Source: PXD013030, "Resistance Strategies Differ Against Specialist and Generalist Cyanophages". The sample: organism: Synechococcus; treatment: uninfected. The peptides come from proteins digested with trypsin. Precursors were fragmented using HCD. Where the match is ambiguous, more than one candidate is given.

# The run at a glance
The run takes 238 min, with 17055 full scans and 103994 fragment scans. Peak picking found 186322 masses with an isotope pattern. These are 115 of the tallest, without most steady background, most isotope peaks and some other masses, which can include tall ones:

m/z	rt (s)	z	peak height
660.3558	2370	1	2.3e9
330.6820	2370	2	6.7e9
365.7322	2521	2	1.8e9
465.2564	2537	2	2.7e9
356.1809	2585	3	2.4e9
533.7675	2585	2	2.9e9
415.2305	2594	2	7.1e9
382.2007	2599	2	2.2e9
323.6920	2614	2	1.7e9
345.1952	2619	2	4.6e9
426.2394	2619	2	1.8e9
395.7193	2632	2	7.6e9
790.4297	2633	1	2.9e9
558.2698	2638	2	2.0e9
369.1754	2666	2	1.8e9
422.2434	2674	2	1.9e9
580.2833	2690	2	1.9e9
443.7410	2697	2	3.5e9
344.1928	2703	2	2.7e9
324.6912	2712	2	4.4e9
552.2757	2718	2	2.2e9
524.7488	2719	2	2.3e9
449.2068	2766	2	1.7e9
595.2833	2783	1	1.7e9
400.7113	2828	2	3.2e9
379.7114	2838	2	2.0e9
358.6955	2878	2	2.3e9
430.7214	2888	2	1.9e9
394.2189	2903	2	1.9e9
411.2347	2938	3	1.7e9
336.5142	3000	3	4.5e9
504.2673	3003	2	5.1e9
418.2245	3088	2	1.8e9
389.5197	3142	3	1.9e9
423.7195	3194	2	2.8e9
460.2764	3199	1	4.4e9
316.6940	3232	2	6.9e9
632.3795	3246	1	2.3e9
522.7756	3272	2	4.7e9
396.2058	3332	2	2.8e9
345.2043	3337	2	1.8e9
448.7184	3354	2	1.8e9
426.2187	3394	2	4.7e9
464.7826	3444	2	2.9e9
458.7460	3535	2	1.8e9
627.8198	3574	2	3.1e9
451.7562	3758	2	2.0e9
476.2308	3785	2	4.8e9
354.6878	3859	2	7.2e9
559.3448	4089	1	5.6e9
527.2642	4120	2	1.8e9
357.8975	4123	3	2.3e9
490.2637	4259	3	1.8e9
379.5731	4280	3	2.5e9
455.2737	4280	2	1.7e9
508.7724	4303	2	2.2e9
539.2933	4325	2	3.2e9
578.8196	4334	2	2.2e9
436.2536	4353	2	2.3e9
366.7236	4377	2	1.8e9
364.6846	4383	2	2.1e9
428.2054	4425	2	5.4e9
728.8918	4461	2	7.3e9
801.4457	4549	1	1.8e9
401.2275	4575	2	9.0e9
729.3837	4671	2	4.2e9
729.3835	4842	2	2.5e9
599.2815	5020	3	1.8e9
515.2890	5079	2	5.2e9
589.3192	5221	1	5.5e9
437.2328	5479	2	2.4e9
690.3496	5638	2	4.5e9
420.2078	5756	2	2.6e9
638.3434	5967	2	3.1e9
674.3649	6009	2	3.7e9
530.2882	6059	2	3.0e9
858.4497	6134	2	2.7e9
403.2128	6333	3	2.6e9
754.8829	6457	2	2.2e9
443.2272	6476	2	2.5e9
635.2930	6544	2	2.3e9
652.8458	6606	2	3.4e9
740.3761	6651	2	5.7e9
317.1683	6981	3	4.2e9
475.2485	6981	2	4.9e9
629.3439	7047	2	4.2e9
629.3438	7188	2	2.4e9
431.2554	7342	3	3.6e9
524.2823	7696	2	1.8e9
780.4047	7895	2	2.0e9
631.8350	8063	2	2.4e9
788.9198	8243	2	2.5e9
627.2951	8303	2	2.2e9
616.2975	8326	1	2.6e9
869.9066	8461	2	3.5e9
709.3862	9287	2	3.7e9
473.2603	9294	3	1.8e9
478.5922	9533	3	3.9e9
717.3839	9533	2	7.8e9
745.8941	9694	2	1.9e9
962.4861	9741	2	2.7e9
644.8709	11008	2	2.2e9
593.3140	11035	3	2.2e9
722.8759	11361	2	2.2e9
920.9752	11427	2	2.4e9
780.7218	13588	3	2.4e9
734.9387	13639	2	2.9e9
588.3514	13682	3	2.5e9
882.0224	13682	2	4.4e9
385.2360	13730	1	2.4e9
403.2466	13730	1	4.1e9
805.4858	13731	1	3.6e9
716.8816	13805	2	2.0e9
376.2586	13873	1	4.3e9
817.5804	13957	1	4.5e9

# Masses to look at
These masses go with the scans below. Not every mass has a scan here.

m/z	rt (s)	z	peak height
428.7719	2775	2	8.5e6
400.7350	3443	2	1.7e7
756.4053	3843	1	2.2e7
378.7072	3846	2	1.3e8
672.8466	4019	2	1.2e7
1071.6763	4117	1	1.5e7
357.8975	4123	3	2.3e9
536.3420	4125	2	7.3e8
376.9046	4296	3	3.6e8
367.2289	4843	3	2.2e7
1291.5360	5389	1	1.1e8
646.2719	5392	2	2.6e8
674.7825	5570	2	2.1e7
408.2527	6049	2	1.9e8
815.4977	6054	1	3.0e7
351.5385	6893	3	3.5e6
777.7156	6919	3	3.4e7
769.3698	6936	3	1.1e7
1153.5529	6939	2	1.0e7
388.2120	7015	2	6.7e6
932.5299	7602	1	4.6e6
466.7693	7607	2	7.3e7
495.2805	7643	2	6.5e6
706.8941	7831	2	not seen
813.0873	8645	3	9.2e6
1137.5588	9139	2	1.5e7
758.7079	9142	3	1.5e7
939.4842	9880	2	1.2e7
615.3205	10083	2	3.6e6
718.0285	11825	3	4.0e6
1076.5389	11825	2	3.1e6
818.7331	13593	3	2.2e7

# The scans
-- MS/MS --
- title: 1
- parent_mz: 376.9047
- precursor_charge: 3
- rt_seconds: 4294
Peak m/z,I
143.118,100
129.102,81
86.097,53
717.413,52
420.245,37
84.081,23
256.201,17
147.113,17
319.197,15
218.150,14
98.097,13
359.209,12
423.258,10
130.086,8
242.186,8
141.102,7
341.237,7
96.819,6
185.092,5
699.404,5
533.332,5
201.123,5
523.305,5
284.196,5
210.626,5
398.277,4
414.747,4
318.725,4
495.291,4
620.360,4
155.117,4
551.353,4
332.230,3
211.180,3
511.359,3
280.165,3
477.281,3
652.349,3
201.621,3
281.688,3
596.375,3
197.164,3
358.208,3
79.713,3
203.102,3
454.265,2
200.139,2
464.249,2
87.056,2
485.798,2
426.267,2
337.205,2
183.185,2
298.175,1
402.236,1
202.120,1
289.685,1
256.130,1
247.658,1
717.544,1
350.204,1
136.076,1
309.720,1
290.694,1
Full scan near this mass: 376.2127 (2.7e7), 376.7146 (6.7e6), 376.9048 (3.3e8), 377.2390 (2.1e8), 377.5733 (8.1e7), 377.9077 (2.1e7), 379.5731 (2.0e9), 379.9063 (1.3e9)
Ranked matches:
1. (+57.02)-LLKPSITTAK, 70%
2. something else, 30%
Interpreted peaks:
y1 147.113
y2 218.150
y3 319.197
y4 420.245
y4 2+ 210.626
y5 533.332
y6 620.360
y7 717.413
y7 2+ 359.209
y8 2+ 423.258
b2 284.196
b5 596.375
y1-H2O 129.102
y1-NH3 130.086
y2-H2O 200.139
y2-NH3 201.123
y4-H2O 402.236
y4-H2O 2+ 201.621
y7-H2O 699.404
y7-H2O 2+ 350.204
y8-NH3 2+ 414.747
b5-H2O 2+ 289.685
a1 143.118
a2 256.201
PS internal 185.092
TT internal 203.102
LK internal 242.186
PSI-H2O internal 280.165
PSI internal 298.175
LKPS internal 426.267
imm. K-NH3 84.081
imm. L/I 86.097
y4-H2O 2+ isotope 202.120

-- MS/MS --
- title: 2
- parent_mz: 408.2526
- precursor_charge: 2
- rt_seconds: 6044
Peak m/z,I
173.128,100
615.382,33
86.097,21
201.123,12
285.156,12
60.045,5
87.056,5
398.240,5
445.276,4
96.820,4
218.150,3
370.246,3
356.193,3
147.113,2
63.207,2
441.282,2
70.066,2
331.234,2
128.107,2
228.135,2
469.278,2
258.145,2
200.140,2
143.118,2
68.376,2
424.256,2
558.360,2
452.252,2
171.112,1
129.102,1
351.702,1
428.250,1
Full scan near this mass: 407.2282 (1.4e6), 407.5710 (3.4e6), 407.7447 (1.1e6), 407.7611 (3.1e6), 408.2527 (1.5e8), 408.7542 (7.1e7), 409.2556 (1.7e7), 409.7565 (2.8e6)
Ranked matches:
1. SLGINLAK, 99%
Interpreted peaks:
y1 147.113
y2 218.150
y3 331.234
y4 445.276
y5 558.360
y6 615.382
b2 201.123
b3 258.145
y1-H2O 129.102
y2-H2O 200.140
y4-NH3 428.250
a1 60.045
a2 173.128
LG-CO internal 143.118
LG internal 171.112
IN internal 228.135
GIN internal 285.156
LGIN internal 398.240
imm. L/I 86.097
imm. N 87.056

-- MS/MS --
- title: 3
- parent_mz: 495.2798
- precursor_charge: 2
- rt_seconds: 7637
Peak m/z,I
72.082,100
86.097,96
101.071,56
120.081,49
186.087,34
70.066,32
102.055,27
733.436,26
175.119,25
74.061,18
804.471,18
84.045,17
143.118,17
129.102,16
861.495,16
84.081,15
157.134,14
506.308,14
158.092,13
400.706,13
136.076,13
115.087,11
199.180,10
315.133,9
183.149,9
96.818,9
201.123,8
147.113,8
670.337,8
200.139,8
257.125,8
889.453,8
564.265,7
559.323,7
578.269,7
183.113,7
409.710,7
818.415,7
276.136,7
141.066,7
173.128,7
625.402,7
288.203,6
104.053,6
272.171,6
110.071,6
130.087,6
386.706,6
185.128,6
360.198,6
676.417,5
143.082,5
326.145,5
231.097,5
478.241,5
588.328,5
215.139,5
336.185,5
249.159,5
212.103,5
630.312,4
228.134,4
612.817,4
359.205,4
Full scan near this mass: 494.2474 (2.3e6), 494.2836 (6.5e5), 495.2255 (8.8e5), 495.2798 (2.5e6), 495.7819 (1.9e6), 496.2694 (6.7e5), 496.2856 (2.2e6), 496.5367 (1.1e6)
Ranked matches:
1. (+57.02)-AGAGGLAFIR, 85%
2. something else, 15%
Interpreted peaks:
y1 175.119
y2 288.203
y4 506.308
y6 676.417
y7 733.436
y8 804.471
y9 861.495
b2 186.087
b3 257.125
a1 101.071
a2 158.092
LA-CO internal 157.134
LA internal 185.128
GGL internal 228.134
imm. L/I 86.097
imm. F 120.081

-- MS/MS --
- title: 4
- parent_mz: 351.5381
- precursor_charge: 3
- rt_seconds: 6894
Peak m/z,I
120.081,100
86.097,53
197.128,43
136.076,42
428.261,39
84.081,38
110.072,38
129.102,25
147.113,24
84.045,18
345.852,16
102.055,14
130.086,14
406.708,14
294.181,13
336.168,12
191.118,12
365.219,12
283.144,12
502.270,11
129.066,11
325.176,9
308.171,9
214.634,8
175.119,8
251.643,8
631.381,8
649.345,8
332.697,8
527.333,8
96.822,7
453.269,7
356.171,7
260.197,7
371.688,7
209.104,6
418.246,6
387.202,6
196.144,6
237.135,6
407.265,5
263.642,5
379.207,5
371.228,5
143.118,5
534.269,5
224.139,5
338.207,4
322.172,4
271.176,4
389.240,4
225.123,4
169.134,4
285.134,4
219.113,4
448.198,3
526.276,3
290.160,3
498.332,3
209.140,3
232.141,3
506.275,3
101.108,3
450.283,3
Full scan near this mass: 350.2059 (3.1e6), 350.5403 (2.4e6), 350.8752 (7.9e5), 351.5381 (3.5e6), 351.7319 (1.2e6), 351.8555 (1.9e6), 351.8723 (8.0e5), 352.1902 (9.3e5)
Ranked matches:
1. FAGIHVPVGR, 99%
Interpreted peaks:
y1 175.119
y2 232.141
y4 428.261
y4 2+ 214.634
y5 527.333
y6 2+ 332.697
y7 2+ 389.240
y9 2+ 453.269
b2 219.113
b5 526.276
b5 2+ 263.642
a2 191.118
GIH internal 308.171
AGIH internal 379.207
imm. L/I 86.097
imm. H 110.072
imm. F 120.081

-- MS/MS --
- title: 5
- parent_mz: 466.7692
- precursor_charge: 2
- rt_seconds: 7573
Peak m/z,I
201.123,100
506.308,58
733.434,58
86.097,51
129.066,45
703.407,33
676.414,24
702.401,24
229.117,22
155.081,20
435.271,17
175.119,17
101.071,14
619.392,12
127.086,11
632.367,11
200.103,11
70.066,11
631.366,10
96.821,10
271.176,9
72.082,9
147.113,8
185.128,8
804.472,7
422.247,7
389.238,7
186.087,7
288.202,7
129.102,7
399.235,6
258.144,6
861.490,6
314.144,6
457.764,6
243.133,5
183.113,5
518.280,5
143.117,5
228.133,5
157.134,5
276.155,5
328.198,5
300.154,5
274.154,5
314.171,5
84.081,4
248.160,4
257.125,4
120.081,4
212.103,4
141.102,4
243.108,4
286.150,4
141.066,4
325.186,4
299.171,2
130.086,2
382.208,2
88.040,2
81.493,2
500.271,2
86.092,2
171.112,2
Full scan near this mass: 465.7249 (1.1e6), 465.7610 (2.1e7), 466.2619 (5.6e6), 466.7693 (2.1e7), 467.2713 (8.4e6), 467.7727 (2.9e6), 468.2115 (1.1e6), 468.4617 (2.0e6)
Compared with scan 3, this peptide measures about 57.02 Da lighter. Shared peaks include scan 3's y1, y2, y4, y6, y7, y8 and y9. Moved by the same mass: scan 3's b2 to 129.066, b3 to 200.103.
Ranked matches:
1. AGAGGLAFIR, 99%
Interpreted peaks:
y1 175.119
y2 288.202
y3 435.271
y4 506.308
y5 619.392
y6 676.414
y7 733.434
y8 804.472
y9 861.490
b2 129.066
b3 200.103
b4 257.125
b5 314.144
y2-NH3 271.176
a2 101.071
a5 286.150
precursor-H2O 2+ 457.764
GL-CO internal 143.117
LA-CO internal 157.134
GL internal 171.112
LA internal 185.128
GAG internal 186.087
GGL internal 228.133
GAGG internal 243.108
AGGL internal 299.171
imm. L/I 86.097
imm. F 120.081
Likely interfering peptide: DLALELEK, 2+, precursor 465.76. Ions: y1 147.113, b2 229.117, y2 276.155, b3 300.154, y3 389.238, y4 518.280, y5 631.366, y6 702.401

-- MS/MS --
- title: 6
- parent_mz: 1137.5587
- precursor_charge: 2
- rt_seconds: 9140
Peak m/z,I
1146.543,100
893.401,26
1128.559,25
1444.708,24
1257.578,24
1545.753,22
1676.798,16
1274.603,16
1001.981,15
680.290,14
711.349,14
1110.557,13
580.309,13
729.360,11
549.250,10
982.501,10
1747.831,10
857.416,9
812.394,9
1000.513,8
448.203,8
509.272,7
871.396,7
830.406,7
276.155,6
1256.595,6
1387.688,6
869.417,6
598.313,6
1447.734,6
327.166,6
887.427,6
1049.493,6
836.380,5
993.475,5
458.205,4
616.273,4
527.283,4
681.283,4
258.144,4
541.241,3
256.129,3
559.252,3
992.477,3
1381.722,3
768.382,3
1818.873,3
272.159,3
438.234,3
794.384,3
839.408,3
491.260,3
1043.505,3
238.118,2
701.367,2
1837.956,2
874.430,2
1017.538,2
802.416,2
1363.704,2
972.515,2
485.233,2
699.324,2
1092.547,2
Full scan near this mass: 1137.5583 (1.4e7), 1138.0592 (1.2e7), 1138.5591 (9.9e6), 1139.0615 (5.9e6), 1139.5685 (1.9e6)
Ranked matches:
1. LGTPSAAMTGIQPGVGGVMTGDEK, 99%
Interpreted peaks:
y2 276.155
y4 448.203
y5 549.250
y6 680.290
y8 836.380
y9 893.401
y10 992.477
y11 1049.493
y12 1146.543
y13 1274.603
y14 1387.688
y15 1444.708
y16 1545.753
y17 1676.798
y18 1747.831
y19 1818.873
y21 2+ 1001.981
b3 272.159
b6 527.283
b7 598.313
b8 729.360
b9 830.406
b10 887.427
b11 1000.513
b15 1381.722
y2-H2O 258.144
y13-H2O 1256.595
y13-NH3 1257.578
y21-NH3 2+ 993.475
y22-H2O 2+ 1043.505
b5-H2O 438.234
b6-H2O 509.272
b7-H2O 580.309
b8-H2O 711.349
b9-H2O 812.394
b10-H2O 869.417
b11-H2O 982.501
b12-H2O 1110.557
b15-H2O 1363.704
a8 701.367
a9 802.416
a11 972.515
GTP-H2O internal 238.118
GTP internal 256.129
PSAA internal 327.166
PSAAM internal 458.205
PSAAMT internal 559.252

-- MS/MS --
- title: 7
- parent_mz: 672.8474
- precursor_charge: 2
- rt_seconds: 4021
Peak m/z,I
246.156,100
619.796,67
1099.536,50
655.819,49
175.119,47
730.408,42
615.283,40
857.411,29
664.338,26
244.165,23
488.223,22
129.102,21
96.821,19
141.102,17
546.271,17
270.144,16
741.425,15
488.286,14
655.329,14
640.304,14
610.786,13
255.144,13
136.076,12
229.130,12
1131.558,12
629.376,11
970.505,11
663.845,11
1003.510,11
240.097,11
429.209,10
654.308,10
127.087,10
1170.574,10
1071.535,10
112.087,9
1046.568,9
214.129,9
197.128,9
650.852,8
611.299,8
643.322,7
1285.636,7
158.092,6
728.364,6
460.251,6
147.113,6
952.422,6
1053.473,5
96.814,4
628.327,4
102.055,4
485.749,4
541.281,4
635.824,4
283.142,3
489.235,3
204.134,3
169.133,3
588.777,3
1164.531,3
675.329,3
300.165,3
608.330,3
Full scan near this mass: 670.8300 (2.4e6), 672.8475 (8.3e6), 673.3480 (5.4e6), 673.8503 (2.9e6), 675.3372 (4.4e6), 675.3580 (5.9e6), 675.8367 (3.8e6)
Ranked matches:
1. (+57.02)-RQASDIEIEAR, 80%
2. something else, 20%
Interpreted peaks:
y1 175.119
y2 246.156
y4 488.286
y6 730.408
y9 1003.510
y10 1131.558
b1 214.129
b5 615.283
b6 728.364
b7 857.411
b7 2+ 429.209
b8 2+ 485.749
b9 1099.536
b10 1170.574
y1-NH3 158.092
y2-NH3 229.130
a9 1071.535
precursor-H2O 2+ 663.845
precursor-NH3 2+ 664.338
imm. E 102.055
imm. R-NH3 112.087

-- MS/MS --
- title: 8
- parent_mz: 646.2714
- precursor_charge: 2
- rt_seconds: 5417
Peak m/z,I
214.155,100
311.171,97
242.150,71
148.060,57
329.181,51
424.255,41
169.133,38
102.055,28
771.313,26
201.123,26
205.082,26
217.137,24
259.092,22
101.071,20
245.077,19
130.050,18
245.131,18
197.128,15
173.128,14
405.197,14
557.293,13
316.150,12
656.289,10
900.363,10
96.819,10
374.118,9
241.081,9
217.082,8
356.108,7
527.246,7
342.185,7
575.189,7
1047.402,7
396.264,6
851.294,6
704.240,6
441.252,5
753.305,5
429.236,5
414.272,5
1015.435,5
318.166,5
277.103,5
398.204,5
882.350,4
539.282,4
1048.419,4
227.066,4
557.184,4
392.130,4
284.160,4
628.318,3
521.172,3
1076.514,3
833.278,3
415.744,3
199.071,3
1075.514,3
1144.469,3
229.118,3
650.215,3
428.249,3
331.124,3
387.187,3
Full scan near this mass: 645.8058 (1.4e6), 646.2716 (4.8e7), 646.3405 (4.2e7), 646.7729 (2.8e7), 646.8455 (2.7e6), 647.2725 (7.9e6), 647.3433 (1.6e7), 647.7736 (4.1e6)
Ranked matches:
1. LMPVGGSEEDEE, 99%
Interpreted peaks:
y1 148.060
y2 277.103
y3 392.130
y4 521.172
y5 650.215
y8 851.294
y10 1047.402
b2 245.131
b3 342.185
b4 441.252
b10 1015.435
y1-H2O 130.050
y2-H2O 259.092
y3-H2O 374.118
y8-H2O 833.278
a2 217.137
PVGG internal 311.171
GGSE internal 331.124
PVGGS internal 398.204
PVGGSE internal 527.246
imm. E 102.055

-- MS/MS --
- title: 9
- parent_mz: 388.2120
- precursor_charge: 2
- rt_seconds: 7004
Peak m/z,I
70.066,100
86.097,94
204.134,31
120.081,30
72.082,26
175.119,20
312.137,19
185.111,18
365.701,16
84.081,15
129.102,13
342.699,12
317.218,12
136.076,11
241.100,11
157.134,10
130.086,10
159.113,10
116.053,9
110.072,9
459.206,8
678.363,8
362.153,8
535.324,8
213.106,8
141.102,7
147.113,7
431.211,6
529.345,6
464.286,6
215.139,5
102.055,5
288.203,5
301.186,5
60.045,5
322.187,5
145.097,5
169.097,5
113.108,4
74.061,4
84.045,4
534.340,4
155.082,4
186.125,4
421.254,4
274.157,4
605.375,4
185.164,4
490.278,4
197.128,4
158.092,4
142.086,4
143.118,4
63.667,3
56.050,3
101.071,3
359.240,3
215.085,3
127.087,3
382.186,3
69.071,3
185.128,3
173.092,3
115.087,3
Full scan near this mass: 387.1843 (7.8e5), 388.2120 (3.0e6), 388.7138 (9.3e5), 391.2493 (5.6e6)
Ranked matches: no peptide assigned

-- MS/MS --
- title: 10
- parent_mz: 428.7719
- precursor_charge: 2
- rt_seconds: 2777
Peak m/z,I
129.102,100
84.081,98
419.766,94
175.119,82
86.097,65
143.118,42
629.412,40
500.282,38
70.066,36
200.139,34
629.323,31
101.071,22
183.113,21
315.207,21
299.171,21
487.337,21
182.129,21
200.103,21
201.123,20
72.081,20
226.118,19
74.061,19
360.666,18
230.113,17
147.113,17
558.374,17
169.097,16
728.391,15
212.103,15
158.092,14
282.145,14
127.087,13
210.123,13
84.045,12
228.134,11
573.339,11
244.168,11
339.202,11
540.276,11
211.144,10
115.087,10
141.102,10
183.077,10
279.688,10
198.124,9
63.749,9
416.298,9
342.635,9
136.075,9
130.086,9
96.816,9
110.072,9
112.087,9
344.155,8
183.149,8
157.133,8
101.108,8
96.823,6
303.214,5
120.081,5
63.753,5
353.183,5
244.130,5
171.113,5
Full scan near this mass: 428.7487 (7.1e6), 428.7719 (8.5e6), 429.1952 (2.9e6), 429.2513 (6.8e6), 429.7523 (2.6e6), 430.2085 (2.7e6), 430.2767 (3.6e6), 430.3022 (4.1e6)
Ranked matches:
1. QVAAALKR, 99%
Interpreted peaks:
y1 175.119
y2 303.214
y3 416.298
y4 487.337
y4 2+ 244.168
y5 558.374
y5 2+ 279.688
y6 629.412
y6 2+ 315.207
b2 228.134
b3 299.171
y1-NH3 158.092
b2-H2O 210.123
b3-NH3 282.145
b4-NH3 353.183
a1 101.071
a2 200.139
precursor-H2O 2+ 419.766
VA-CO internal 143.118
VA internal 171.113
imm. V 72.081
imm. Q-NH3 84.045
imm. K-NH3 84.081
imm. L/I 86.097
imm. K 101.108
imm. R-NH3 112.087

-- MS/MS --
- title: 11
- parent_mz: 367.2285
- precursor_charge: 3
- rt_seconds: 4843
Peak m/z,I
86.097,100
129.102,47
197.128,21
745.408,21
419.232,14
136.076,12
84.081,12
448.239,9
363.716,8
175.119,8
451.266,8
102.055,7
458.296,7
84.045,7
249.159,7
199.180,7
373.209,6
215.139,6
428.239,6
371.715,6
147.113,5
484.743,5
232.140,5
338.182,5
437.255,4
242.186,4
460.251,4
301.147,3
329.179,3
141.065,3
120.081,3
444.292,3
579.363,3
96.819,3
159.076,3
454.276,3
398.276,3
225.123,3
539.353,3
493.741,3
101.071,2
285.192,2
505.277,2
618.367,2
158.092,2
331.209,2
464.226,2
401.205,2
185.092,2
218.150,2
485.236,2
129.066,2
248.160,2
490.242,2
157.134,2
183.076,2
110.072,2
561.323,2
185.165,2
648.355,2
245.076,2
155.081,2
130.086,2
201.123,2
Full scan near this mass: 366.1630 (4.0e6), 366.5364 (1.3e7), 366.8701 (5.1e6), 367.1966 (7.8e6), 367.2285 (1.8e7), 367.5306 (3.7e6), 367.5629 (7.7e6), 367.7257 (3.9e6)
Ranked matches:
1. LLKPSITT(+27.99)AK, 60%
2. LLKPSIT(+27.99)TAK, 25%
Interpreted peaks (first sequence):
y1 147.113
y2 218.150
y4 448.239
y5 561.323
y6 648.355
y7 745.408
y7 2+ 373.209
y8 2+ 437.255
b5 539.353
y1-H2O 129.102
y1-NH3 130.086
y2-NH3 201.123
y3-H2O 329.179
a2 199.180
imm. K-NH3 84.081
imm. L/I 86.097

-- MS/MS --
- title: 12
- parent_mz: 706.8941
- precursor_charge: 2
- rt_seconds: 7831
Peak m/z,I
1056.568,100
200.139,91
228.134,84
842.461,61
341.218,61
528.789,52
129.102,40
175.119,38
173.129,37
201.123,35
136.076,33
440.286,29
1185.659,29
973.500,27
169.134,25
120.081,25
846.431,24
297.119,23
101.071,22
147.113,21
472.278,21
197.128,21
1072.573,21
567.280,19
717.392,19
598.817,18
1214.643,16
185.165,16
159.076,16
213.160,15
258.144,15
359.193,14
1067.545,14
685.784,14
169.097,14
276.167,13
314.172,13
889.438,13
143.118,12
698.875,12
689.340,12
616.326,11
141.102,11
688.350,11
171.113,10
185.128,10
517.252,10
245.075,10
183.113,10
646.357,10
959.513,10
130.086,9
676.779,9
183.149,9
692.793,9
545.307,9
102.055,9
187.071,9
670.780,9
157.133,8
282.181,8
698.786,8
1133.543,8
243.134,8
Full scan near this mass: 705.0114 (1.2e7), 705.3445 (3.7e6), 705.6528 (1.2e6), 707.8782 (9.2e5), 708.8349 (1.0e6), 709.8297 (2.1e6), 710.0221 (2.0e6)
Ranked matches:
1. (+57.02)-AVIVMPATTPEVK, 65%
2. something else, 35%
Interpreted peaks:
y1 147.113
y4 472.278
y8 842.461
y9 973.500
y10 1072.573
y11 1185.659
b2 228.134
b3 341.218
b4 440.286
y1-H2O 129.102
y1-NH3 130.086
a1 101.071
a2 200.139
imm. E 102.055

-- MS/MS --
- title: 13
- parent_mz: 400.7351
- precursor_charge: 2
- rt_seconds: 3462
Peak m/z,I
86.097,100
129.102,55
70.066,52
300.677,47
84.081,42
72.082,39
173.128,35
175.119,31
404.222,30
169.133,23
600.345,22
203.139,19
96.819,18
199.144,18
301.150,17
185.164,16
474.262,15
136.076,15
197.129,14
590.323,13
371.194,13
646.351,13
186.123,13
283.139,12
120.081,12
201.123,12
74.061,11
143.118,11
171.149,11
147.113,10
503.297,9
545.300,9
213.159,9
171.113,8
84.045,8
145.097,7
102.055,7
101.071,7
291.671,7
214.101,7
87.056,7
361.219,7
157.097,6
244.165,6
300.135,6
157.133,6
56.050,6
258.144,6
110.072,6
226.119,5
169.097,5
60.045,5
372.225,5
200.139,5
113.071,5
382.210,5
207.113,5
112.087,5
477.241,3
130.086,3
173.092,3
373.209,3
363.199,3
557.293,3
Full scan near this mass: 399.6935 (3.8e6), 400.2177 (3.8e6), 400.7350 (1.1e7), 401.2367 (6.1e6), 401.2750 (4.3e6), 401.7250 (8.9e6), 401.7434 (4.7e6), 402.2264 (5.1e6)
Ranked matches:
1. SLPVTGAR, 98%
Interpreted peaks:
y1 175.119
y4 404.222
y5 503.297
y6 600.345
y6 2+ 300.677
b2 201.123
y6-H2O 2+ 291.671
a1 60.045
a2 173.128
PV-CO internal 169.133
PV internal 197.129
VTG internal 258.144
imm. P 70.066
imm. V 72.082
imm. T 74.061
imm. L/I 86.097
imm. R-NH3 112.087

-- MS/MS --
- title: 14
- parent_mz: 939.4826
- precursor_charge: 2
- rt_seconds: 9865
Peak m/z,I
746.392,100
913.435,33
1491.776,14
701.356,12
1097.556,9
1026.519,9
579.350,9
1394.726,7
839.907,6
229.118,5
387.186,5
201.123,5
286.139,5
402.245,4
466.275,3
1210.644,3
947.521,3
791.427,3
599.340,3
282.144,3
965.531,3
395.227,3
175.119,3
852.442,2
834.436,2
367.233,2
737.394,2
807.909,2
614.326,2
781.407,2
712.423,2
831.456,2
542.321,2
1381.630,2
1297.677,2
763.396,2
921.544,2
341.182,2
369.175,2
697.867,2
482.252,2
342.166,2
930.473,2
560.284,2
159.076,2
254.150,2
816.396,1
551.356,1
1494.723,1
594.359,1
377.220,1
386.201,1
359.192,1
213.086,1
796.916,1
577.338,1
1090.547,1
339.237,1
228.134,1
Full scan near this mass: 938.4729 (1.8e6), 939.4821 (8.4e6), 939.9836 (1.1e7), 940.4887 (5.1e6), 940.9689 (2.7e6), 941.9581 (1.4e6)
Ranked matches:
1. DLGTPPSLALPDSPDQVR, 99%
Interpreted peaks:
y1 175.119
y3 402.245
y5 614.326
y6 701.356
y8 913.435
y9 1026.519
y10 1097.556
y11 1210.644
y12 1297.677
y13 1394.726
y13 2+ 697.867
y14 1491.776
y14 2+ 746.392
y15 2+ 796.916
b2 229.118
b3 286.139
b4 387.186
b8 781.407
b9 852.442
b10 965.531
y14-H2O 2+ 737.394
b4-H2O 369.175
b8-H2O 763.396
b9-H2O 834.436
b10-H2O 947.521
a2 201.123
a4 359.192
precursor-H2O 2+ 930.473
GT internal 159.076
PD internal 213.086
QV internal 228.134
PPS internal 282.144
PPSL internal 395.227
PPSLAL internal 579.350

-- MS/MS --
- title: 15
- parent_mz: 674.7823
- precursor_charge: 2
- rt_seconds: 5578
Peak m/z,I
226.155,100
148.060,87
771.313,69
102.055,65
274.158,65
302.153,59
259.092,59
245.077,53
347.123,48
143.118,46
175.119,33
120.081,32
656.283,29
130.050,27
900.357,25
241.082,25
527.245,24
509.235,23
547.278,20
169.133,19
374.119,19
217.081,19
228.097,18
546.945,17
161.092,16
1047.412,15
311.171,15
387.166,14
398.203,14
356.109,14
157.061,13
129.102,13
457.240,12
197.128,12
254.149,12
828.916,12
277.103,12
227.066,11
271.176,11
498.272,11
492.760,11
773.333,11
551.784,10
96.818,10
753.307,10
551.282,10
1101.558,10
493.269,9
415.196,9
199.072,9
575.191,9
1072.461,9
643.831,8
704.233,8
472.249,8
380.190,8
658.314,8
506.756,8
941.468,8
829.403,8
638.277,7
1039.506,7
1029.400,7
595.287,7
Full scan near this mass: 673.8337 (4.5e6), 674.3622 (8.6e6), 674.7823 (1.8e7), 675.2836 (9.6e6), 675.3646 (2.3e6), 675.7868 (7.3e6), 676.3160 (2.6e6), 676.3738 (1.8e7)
Ranked matches:
1. (+57.02)-LMPVGGSEEDEE, 20%
2. LM(+57.02)PVGGSEEDEE, 15%
3. something else, 65%
Interpreted peaks (first sequence):
y1 148.060
y2 277.103
y10 1047.412
b2 302.153
b4 498.272
b10 1072.461
y1-H2O 130.050
y2-H2O 259.092
y3-H2O 374.119
y10-H2O 1029.400
a1 143.118
a2 274.158
PVG internal 254.149
PVGG internal 311.171
PVGGS internal 398.203
PVGGSE internal 527.245
imm. E 102.055

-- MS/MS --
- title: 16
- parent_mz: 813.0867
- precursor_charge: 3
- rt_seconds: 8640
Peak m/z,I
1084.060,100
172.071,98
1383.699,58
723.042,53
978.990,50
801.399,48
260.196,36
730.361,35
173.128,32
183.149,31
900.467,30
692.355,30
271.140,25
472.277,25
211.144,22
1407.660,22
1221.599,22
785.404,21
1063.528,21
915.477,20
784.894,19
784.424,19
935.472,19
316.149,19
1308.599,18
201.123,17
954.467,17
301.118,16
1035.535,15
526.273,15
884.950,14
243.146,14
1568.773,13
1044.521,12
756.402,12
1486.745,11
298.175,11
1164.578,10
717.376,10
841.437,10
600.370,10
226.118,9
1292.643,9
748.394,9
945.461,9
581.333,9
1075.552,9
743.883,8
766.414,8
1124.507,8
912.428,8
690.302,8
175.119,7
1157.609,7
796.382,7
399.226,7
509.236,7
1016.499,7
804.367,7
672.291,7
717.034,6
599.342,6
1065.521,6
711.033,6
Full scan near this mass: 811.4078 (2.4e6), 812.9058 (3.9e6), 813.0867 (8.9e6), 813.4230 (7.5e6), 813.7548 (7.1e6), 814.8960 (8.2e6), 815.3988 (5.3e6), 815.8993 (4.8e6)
Ranked matches:
1. GNVPLSTSLGQPELEGEEKPDLK, 99%
Interpreted peaks:
y2 260.196
y4 472.277
y5 600.370
y8 915.477
y9 1044.521
y10 1157.609
y12 1383.699
y12 2+ 692.355
y14 1568.773
y14 2+ 784.894
y15 2+ 841.437
y16 2+ 884.950
y17 2+ 935.472
y18 2+ 978.990
y19 2+ 1035.535
y20 2+ 1084.060
y20 3+ 723.042
b2 172.071
b3 271.140
y20-NH3 2+ 1075.552
a3 243.146
LS-CO internal 173.128
PL-CO internal 183.149
LS internal 201.123
PL internal 211.144
QP internal 226.118
PLS internal 298.175
PLST internal 399.226
PLSTSL internal 599.342

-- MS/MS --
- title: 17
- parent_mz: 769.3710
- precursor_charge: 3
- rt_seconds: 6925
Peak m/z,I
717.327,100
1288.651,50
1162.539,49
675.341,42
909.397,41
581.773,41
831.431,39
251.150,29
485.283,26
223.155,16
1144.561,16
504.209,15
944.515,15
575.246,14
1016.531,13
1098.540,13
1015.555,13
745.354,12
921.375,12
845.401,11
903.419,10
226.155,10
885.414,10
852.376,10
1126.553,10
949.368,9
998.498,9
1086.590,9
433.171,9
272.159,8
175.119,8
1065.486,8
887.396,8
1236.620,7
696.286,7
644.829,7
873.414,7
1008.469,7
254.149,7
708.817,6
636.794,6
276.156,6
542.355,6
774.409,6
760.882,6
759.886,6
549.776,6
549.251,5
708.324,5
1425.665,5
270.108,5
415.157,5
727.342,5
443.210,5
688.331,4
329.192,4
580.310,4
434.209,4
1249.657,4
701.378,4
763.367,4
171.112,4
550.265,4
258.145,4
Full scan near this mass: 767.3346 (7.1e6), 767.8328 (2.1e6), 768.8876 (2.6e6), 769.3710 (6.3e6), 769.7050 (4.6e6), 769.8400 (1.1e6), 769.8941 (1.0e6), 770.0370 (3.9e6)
Compared with scan 6, the neutral mass is about 31.99 Da heavier. Shared peaks include scan 6's b3, y2 and y5.
Ranked matches:
1. LGTPSAAM(+15.99)TGIQPGVGGVM(+15.99)TGDEK, 99%
Interpreted peaks:
y2 276.156
y5 549.251
y6 696.286
y8 852.376
y9 909.397
y10 1008.469
y11 1065.486
y12 1162.539
y12 2+ 581.773
b2 171.112
b3 272.159
b8 745.354
b10 903.419
b12 1144.561
y2-H2O 258.145
y9-CH4SO 845.401
y12-CH4SO 1098.540
y12-CH4SO 2+ 549.776
y13-H2O 2+ 636.794
b3-H2O 254.149
b7-H2O 580.310
b8-H2O 727.342
b10-H2O 885.414
b11-H2O 998.498
b12-H2O 1126.553
precursor-H2O 3+ 763.367
PSAAM(+15.99)T internal 575.246

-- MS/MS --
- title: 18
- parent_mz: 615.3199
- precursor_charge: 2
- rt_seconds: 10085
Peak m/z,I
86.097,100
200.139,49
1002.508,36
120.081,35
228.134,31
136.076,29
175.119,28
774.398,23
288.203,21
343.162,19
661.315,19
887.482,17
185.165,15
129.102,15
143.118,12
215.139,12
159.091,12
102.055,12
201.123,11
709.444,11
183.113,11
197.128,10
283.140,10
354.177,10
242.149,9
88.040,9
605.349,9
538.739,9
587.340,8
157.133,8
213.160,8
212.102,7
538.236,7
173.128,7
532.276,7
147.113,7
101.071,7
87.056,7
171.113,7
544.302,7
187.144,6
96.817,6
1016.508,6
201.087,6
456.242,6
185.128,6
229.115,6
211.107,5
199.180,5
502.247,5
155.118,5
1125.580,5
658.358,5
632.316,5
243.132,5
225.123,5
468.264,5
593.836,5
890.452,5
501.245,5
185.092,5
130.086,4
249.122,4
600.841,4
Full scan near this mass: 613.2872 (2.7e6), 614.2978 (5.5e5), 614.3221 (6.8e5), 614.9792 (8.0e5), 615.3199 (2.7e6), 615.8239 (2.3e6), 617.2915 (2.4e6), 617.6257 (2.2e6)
Ranked matches:
1. NLDLLEEDLR, 99%
Interpreted peaks:
y1 175.119
y2 288.203
y4 532.276
y5 661.315
y6 774.398
y7 887.482
y8 1002.508
b2 228.134
b3 343.162
b4 456.242
b2-NH3 211.107
a1 87.056
a2 200.139
LE-CO internal 215.139
LE-H2O internal 225.123
LE internal 243.132
imm. L/I 86.097
imm. D 88.040
imm. E 102.055

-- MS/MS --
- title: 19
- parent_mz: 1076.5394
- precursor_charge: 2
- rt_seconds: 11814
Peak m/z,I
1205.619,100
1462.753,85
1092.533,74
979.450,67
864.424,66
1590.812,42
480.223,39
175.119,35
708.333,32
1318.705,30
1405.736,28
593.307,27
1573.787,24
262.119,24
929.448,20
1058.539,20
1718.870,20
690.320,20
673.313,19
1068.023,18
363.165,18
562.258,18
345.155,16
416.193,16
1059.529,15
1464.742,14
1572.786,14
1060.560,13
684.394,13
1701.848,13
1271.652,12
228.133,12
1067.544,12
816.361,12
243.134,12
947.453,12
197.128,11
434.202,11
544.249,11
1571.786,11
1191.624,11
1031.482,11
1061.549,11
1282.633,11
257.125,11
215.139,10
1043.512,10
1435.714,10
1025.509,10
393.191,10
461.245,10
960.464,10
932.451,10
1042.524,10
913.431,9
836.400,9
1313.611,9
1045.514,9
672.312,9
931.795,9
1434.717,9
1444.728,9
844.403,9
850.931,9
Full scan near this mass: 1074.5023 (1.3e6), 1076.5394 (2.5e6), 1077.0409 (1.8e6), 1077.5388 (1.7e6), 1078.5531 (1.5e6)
Ranked matches:
1. FNTAQQGSILLDGVDISSMR, 99%
Interpreted peaks:
y1 175.119
y3 393.191
y4 480.223
y5 593.307
y6 708.333
y8 864.424
y9 979.450
y10 1092.533
y11 1205.619
y12 1318.705
y13 1405.736
y14 1462.753
y15 1590.812
y16 1718.870
b2 262.119
b3 363.165
b4 434.202
b5 562.258
b6 690.320
b9 947.453
b14 1444.728
y15-NH3 1573.787
y16-NH3 1701.848
y16-H2O 2+ 850.931
b3-H2O 345.155
b4-H2O 416.193
b5-H2O 544.249
b6-H2O 672.312
b8-H2O 816.361
b9-H2O 929.448
b10-H2O 1042.524
b10-NH3 1043.512
precursor-NH3 2+ 1068.023
QQ internal 257.125

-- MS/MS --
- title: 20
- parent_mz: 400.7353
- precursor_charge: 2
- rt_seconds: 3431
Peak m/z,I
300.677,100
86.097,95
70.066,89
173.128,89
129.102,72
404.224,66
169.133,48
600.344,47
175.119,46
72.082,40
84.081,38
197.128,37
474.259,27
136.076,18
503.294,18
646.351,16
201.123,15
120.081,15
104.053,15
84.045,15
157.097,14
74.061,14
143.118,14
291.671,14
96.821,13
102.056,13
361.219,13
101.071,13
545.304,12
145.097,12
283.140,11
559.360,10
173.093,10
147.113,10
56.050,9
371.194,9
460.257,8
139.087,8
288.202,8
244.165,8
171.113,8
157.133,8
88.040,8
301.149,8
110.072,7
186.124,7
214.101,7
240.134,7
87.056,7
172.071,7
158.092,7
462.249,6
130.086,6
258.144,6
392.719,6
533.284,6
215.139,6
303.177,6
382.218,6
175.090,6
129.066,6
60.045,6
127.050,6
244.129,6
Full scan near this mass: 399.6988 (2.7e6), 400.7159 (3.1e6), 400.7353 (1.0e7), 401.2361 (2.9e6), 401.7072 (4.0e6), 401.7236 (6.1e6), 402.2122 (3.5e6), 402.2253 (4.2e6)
Same precursor as scan 13. Recurring here: that scan's b2, y1, y4, y5, y6 and y6 2+.
Ranked matches:
1. SLPVTGAR, 99%
Interpreted peaks:
y1 175.119
y3 303.177
y4 404.224
y5 503.294
y6 600.344
y6 2+ 300.677
b2 201.123
y1-NH3 158.092
y6-H2O 2+ 291.671
a1 60.045
a2 173.128
GA-CO internal 101.071
GA internal 129.066
PV-CO internal 169.133
PV internal 197.128
VTG-H2O internal 240.134
VTG internal 258.144
imm. P 70.066
imm. V 72.082
imm. T 74.061
imm. L/I 86.097

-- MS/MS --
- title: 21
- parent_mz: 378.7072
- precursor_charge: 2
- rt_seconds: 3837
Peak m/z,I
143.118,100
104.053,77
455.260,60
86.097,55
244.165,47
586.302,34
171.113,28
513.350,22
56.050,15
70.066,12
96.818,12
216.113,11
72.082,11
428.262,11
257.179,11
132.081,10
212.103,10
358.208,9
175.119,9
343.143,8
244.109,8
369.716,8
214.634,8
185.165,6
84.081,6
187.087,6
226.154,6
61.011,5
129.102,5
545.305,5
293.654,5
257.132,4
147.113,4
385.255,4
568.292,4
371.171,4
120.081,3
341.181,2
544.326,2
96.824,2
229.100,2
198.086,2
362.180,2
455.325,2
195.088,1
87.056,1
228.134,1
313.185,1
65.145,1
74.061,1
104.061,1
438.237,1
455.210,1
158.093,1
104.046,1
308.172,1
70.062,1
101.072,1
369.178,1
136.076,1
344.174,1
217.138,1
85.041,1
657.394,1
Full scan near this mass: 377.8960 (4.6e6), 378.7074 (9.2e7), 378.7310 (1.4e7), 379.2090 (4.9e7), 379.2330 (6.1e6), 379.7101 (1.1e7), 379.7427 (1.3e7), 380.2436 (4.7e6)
Ranked matches:
1. GLMPNPK, 98%
Interpreted peaks:
y1 147.113
y2 244.165
y3 358.208
y4 455.260
y4 2+ 228.134
y5 586.302
y5 2+ 293.654
b2 171.113
y1-H2O 129.102
y2-H2O 226.154
y3-NH3 341.181
y4-NH3 438.237
a2 143.118
PN internal 212.103
MP internal 229.100
MPN internal 343.143
imm. P 70.066
imm. K-NH3 84.081
imm. L/I 86.097
imm. N 87.056
imm. M 104.053

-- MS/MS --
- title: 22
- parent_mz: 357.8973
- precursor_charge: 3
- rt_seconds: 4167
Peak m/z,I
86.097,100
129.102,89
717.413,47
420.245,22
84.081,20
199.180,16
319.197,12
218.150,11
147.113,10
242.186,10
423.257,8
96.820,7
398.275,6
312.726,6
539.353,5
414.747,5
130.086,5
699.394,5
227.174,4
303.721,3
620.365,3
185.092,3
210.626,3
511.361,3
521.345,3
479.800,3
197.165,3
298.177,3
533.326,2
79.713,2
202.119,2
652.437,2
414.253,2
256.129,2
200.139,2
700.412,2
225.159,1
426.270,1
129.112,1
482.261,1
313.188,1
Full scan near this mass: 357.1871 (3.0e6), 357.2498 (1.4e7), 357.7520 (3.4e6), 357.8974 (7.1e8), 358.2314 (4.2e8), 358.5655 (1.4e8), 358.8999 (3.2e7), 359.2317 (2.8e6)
Ranked matches:
1. LLKPSITTAK, 99%
Interpreted peaks:
y1 147.113
y2 218.150
y3 319.197
y4 420.245
y4 2+ 210.626
y5 533.326
y6 620.365
y7 717.413
y8 2+ 423.257
y9 2+ 479.800
b2 227.174
b5 539.353
b6 652.437
y1-H2O 129.102
y1-NH3 130.086
y2-H2O 200.139
y7-H2O 699.394
y8-H2O 2+ 414.253
y8-NH3 2+ 414.747
b5-H2O 521.345
a2 199.180
a5 511.361
PS internal 185.092
LK internal 242.186
PSI internal 298.177
KPS internal 313.188
LKPS internal 426.270
imm. K-NH3 84.081
imm. L/I 86.097

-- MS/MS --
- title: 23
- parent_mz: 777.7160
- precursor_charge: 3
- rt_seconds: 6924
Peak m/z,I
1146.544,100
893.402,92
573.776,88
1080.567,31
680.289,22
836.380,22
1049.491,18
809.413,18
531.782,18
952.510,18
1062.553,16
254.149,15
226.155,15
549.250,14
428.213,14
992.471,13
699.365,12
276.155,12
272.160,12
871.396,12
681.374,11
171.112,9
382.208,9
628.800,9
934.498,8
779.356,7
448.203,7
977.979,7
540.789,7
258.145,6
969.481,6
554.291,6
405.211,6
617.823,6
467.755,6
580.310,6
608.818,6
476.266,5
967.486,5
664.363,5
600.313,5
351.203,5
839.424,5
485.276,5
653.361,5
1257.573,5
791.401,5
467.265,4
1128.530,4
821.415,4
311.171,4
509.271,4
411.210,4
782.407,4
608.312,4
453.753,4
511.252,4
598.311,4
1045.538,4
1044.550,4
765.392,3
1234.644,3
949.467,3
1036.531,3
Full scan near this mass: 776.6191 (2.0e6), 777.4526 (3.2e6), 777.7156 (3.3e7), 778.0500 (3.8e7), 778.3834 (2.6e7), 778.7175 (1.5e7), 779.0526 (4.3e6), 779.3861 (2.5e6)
Ranked matches: no confident match

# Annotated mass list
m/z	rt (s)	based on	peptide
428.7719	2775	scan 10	QVAAALKR
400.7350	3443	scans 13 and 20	SLPVTGAR
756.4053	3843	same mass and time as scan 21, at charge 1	GLMPNPK
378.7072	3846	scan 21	GLMPNPK
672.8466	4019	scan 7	(+57.02)-RQASDIEIEAR (uncertain)
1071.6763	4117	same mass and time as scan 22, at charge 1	LLKPSITTAK
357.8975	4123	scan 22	LLKPSITTAK
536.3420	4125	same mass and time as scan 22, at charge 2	LLKPSITTAK
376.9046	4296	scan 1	(+57.02)-LLKPSITTAK (uncertain)
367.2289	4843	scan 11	LLKPSITT(+27.99)AK (site uncertain)
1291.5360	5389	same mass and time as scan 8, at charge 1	LMPVGGSEEDEE
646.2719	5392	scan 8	LMPVGGSEEDEE
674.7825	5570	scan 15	(+57.02)-LMPVGGSEEDEE (only a guess)
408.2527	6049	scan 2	SLGINLAK
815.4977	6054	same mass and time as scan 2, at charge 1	SLGINLAK
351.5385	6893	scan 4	FAGIHVPVGR
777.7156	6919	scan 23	not assigned
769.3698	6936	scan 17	LGTPSAAM(+15.99)TGIQPGVGGVM(+15.99)TGDEK
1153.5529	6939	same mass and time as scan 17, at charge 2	LGTPSAAM(+15.99)TGIQPGVGGVM(+15.99)TGDEK
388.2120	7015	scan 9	not assigned
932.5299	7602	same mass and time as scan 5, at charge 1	AGAGGLAFIR
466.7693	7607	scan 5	AGAGGLAFIR
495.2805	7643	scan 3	(+57.02)-AGAGGLAFIR
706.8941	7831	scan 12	(+57.02)-AVIVMPATTPEVK (uncertain)
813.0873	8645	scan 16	GNVPLSTSLGQPELEGEEKPDLK
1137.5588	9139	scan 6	LGTPSAAMTGIQPGVGGVMTGDEK
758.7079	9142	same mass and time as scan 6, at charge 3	LGTPSAAMTGIQPGVGGVMTGDEK
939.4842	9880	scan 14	DLGTPPSLALPDSPDQVR
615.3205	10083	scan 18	NLDLLEEDLR
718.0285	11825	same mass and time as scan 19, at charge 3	FNTAQQGSILLDGVDISSMR
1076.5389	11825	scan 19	FNTAQQGSILLDGVDISSMR
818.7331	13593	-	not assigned